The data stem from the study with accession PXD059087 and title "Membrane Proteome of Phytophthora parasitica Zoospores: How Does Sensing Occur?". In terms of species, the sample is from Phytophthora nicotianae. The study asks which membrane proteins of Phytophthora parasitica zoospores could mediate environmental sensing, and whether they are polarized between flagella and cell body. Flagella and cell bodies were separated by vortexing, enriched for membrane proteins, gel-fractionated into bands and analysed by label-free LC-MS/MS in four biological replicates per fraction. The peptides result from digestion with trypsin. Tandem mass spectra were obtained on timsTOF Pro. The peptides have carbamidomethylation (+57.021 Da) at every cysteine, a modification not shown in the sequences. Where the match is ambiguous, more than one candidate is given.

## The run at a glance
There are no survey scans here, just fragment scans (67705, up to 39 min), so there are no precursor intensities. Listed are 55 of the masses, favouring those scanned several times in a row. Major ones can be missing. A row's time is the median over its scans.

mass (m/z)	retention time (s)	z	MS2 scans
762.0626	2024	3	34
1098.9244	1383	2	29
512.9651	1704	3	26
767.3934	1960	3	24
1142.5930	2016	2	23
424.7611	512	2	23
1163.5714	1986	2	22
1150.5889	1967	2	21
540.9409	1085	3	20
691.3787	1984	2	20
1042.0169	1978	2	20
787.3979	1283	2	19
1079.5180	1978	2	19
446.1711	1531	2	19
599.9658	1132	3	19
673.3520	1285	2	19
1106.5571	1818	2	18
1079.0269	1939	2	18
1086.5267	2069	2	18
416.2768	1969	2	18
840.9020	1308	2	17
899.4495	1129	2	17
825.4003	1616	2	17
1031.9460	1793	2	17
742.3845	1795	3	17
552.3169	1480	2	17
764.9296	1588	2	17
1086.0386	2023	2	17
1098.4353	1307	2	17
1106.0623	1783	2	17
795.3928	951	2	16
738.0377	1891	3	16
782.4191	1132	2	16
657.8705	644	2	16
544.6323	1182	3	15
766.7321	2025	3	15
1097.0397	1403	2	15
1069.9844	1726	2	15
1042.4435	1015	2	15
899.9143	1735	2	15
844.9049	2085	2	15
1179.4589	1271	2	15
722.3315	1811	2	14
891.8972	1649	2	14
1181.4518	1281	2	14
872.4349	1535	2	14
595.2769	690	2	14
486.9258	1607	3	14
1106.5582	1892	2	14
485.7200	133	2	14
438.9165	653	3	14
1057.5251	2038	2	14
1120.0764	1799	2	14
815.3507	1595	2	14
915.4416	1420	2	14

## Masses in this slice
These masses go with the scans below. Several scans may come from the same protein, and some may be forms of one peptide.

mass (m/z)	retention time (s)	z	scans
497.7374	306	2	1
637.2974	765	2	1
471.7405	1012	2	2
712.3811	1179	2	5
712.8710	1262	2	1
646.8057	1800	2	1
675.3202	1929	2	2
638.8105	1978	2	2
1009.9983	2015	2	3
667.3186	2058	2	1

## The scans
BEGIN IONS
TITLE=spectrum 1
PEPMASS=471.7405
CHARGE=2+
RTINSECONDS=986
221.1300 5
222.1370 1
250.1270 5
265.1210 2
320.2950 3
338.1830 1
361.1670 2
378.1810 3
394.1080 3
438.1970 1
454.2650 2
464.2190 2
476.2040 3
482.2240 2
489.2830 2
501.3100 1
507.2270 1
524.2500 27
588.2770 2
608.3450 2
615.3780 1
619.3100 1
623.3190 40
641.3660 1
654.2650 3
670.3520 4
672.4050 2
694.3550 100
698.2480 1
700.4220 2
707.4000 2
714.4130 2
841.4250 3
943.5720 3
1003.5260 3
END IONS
Fragment annotation:
694.3550: y6
623.3190: y5
524.2500: y4
221.1300: a2
841.4250: y7
378.1810: y3-17
507.2270: y4-17
Peptide: TFAVEYGR (very high)
From: DUF1279 domain-containing protein (L914_00749, W2P683)

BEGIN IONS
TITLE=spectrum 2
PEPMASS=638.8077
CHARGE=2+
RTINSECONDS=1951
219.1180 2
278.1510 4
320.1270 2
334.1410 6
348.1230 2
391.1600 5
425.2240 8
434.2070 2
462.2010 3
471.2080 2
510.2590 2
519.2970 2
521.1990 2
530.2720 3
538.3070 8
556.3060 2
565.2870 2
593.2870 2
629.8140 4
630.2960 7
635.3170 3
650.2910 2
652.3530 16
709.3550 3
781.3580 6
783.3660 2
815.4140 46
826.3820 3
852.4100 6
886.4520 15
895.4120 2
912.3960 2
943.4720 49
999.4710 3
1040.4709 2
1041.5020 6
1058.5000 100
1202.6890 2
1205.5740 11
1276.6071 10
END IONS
Fragment annotation:
1058.5000: y9
943.4720: y8
815.4140: y6
652.3530: y5
886.4520: y7
1205.5740: y10
1276.6071: parent
425.2240: y3
538.3070: y4
630.2960: parent-17^2+
334.1410: b3
391.1600: b4
278.1510: y2
635.3170: y5-17
462.2010: b5
999.4710: b9
434.2070: a5
320.1270: internal FDG
Peptide: AFDGAYNIFMK (very high)
From: Cytochrome b-c1 complex subunit 9 (AM587_10005252, W2GPN1)

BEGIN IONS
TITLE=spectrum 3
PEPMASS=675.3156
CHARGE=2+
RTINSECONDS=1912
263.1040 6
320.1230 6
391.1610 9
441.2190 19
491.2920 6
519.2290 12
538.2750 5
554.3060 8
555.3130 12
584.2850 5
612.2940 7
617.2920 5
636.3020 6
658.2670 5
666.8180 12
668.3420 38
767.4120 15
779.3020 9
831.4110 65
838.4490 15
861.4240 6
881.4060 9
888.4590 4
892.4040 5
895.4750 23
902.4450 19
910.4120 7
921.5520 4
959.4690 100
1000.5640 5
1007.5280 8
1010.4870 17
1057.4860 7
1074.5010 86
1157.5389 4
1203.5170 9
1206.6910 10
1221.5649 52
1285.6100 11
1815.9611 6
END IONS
Fragment annotation:
959.4690: y8
1074.5010: y9
831.4110: y6
1221.5649: y10
668.3420: y5
895.4750: y8-64
902.4450: y7
441.2190: y3
838.4490: y7-64
767.4120: y6-64
519.2290: b6
391.1610: b4
1203.5170: b11
779.3020: b8-17
554.3060: y4
1057.4860: y9-17
263.1040: internal FD
320.1230: internal FDG
Peptide: GAFDGAYNIFM[+15.9949]K (very high)
From: Cytochrome b-c1 complex subunit 9 (AM587_10005252, W2GPN1)

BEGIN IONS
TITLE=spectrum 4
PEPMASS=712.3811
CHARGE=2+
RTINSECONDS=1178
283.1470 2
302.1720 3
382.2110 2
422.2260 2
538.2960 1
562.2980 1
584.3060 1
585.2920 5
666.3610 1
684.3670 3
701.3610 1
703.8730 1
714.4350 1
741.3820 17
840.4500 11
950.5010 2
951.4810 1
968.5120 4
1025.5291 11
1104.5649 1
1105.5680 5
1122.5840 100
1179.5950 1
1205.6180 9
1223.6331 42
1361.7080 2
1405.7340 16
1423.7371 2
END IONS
Fragment annotation:
1122.5840: y11
1223.6331: y12
741.3820: y7
1025.5291: y10
840.4500: y8
1205.6180: y12-18
585.2920: y5
968.5120: y9
302.1720: b3
382.2110: internal PGQV
950.5010: y9-18
422.2260: y4
1104.5649: y11-18
951.4810: y9-17
584.3060: b6
Peptide: SLTPGQVGVYTSSK (very high)
From: Glucosylceramidase (AM587_10008891, W2LSY8)

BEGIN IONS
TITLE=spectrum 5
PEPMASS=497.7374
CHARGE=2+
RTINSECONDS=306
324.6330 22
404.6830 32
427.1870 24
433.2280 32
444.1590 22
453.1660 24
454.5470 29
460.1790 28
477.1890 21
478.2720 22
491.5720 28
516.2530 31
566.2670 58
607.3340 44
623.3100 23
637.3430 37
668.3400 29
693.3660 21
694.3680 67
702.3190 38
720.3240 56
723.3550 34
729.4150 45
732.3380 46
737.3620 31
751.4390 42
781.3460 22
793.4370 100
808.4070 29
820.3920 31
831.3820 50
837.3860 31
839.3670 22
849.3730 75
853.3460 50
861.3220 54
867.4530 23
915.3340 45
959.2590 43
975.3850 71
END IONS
Fragment annotation: -
Peptide: no reliable match

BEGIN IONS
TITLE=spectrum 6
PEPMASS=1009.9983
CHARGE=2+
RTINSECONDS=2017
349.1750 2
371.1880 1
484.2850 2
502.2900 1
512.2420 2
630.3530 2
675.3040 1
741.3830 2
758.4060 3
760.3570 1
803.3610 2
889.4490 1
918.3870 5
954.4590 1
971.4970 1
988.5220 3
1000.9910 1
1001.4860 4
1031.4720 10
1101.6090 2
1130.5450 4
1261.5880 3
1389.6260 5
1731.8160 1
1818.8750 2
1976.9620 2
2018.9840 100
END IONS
Fragment annotation:
2018.9840: parent
1031.4720: y8
918.3870: y7
1389.6260: y11
1001.4860: parent-17^2+
1130.5450: y9
988.5220: b9
1261.5880: y10
758.4060: b7
349.1750: y3
630.3530: b6
484.2850: b5-18
512.2420: y4
741.3830: b7-17
803.3610: y6
1818.8750: y15
1101.6090: b10
1000.9910: parent-18^2+
1731.8160: y14
889.4490: b8
675.3040: y5
502.2900: b5
971.4970: b9-17
371.1880: b4-18
Peptide: LSSTLQQMVLDQYYSDK (very high)
From: Glucosylceramidase (AM587_10008891, W2LSY8)

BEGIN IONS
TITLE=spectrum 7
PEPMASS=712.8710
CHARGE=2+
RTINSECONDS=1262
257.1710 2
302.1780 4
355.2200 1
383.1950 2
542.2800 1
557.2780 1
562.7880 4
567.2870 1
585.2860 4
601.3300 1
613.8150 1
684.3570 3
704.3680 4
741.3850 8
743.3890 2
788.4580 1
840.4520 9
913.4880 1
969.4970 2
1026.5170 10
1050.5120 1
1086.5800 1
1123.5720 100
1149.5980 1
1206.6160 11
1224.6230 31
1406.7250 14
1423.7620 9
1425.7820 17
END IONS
Relative to scan 4, this peptide measures about 0.98 Da heavier. Shifted by that mass: that scan's b6 to 585.2860, y9 to 969.4970, y10 to 1026.5170, y11 to 1123.5720, y12 to 1224.6230.
Fragment annotation:
1123.5720: y11
1224.6230: y12
1206.6160: y12-18
1026.5170: y10
840.4520: b9
741.3850: b8
585.2860: b6
684.3570: b7
969.4970: y9
383.1950: internal PGQ[+0.9840]V
567.2870: b6-18
Peptide: SLTPGQ[+0.9840]VGVYTSSK (very high)
From: Glucosylceramidase (AM587_10008891, W2LSY8)

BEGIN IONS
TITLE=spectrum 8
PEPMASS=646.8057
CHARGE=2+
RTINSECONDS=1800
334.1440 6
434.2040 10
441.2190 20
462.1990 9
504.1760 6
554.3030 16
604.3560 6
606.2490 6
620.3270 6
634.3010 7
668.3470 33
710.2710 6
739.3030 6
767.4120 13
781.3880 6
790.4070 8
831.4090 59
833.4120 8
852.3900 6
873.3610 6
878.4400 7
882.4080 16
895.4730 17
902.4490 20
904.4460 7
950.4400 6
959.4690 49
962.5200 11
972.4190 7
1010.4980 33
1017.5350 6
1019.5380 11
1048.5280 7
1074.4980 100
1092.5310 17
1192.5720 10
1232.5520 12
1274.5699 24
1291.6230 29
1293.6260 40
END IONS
Compared with scan 2, the neutral mass is about 16.00 Da heavier. Shared peaks include scan 2's b3 and b5. Shifted by that mass: that scan's y3 to 441.2190, y4 to 554.3030, y5 to 668.3470, y6 to 831.4090, y7 to 902.4490.
Fragment annotation:
1074.4980: y9
831.4090: y6
959.4690: y8
1010.4980: y9-64
668.3470: y5
902.4490: y7
441.2190: y3
895.4730: y8-64
554.3030: y4
767.4120: y6-64
434.2040: a5
462.1990: b5
334.1440: b3
852.3900: b8
739.3030: b7
Peptide: AFDGAYNIFM[+15.9949]K (very high)
From: Cytochrome b-c1 complex subunit 9 (AM587_10005252, W2GPN1)

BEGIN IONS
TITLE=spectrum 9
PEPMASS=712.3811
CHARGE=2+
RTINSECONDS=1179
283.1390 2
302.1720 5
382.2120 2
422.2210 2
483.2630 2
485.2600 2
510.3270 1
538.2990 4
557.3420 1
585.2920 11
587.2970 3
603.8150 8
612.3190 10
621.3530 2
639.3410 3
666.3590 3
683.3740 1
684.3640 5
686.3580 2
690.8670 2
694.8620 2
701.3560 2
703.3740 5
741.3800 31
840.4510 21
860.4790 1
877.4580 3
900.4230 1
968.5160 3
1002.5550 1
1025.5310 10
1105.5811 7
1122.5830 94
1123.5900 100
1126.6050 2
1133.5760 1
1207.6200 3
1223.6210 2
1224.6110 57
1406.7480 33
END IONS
Same precursor as scan 4 and at about the same time. Shared peaks include that scan's y4, y5, y7, y8, y9, y10, y11 and y12.
Fragment annotation:
1123.5900: y11 iso1
1122.5830: y11
741.3800: y7
840.4510: y8
585.2920: y5
1025.5310: y10
612.3190: y12^2+
703.3740: parent-18^2+
302.1720: b3
684.3640: y6
538.2990: internal PGQVGV
968.5160: y9
382.2120: internal PGQV
422.2210: y4
283.1390: internal PGQ
1223.6210: y12
683.3740: b7
Peptide: SLTPGQVGVYTSSK (very high)
From: Glucosylceramidase (AM587_10008891, W2LSY8)

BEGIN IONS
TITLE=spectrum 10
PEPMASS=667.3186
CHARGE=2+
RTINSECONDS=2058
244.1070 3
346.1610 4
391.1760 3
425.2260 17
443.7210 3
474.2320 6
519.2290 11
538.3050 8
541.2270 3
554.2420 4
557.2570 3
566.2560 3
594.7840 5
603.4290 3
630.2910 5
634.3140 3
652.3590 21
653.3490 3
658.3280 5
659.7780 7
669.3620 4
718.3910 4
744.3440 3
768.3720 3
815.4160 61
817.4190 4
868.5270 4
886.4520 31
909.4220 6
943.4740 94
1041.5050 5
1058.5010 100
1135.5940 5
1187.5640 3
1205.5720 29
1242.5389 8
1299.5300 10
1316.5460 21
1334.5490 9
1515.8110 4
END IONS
Compared with scan 3, the neutral mass is about 15.99 Da lighter. Shared peaks include scan 3's b6. Shifted by that mass: that scan's y3 to 425.2260, y4 to 538.3050, y5 to 652.3590, y6 to 815.4160, y7 to 886.4520.
Fragment annotation:
1058.5010: y9
943.4740: y8
815.4160: y6
886.4520: y7
1205.5720: y10
652.3590: y5
425.2260: y3
519.2290: b6
538.3050: y4
909.4220: b9
630.2910: y11-17^2+
594.7840: y10-17^2+
1187.5640: y10-18
443.7210: y7^2+
Peptide: GAFDGAYNIFMK (very high)
From: Cytochrome b-c1 complex subunit 9 (AM587_10005252, W2GPN1)

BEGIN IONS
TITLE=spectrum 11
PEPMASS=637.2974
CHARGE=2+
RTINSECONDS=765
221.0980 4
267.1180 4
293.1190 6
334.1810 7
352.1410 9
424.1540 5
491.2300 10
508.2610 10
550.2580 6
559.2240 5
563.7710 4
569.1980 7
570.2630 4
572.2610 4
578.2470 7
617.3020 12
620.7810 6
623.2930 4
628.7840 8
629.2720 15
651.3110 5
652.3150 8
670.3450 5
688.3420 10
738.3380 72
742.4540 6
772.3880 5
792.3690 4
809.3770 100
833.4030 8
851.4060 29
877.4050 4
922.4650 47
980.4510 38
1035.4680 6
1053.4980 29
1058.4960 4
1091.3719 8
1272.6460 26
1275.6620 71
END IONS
Fragment annotation:
809.3770: y8
738.3380: y7
922.4650: y9
1053.4980: y10
628.7840: parent-17^2+
550.2580: y5
651.3110: y6
623.2930: b6
Peptide: GYMLASTNSSSR (very high)
From: DUF1279 domain-containing protein (L914_00749, W2P683)

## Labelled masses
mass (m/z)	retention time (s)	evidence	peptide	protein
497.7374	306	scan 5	unknown	-
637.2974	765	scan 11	GYMLASTNSSSR	DUF1279 domain-containing protein (W2P683)
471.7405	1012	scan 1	TFAVEYGR	DUF1279 domain-containing protein (W2P683)
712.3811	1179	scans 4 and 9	SLTPGQVGVYTSSK	Glucosylceramidase (W2LSY8)
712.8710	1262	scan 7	SLTPGQ[+0.9840]VGVYTSSK	Glucosylceramidase (W2LSY8)
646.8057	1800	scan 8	AFDGAYNIFM[+15.9949]K	Cytochrome b-c1 complex subunit 9 (W2GPN1)
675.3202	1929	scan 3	GAFDGAYNIFM[+15.9949]K	Cytochrome b-c1 complex subunit 9 (W2GPN1)
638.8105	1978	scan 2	AFDGAYNIFMK	Cytochrome b-c1 complex subunit 9 (W2GPN1)
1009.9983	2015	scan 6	LSSTLQQMVLDQYYSDK	Glucosylceramidase (W2LSY8)
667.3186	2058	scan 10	GAFDGAYNIFMK	Cytochrome b-c1 complex subunit 9 (W2GPN1)

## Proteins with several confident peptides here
- Scans 1 and 11: 2 peptides of DUF1279 domain-containing protein (L914_00749, W2P683). These scans cover residues 143-150 and 234-245 of its 251 residues.
- Scans 2, 3, 8 and 10: 2 peptides of Cytochrome b-c1 complex subunit 9 (AM587_10005252, W2GPN1). These scans cover residues 32-43 of its 116 residues.
- Scans 4, 6, 7 and 9: 2 peptides of Glucosylceramidase (AM587_10008891, W2LSY8). These scans cover residues 55-68 and 119-135 of its 540 residues.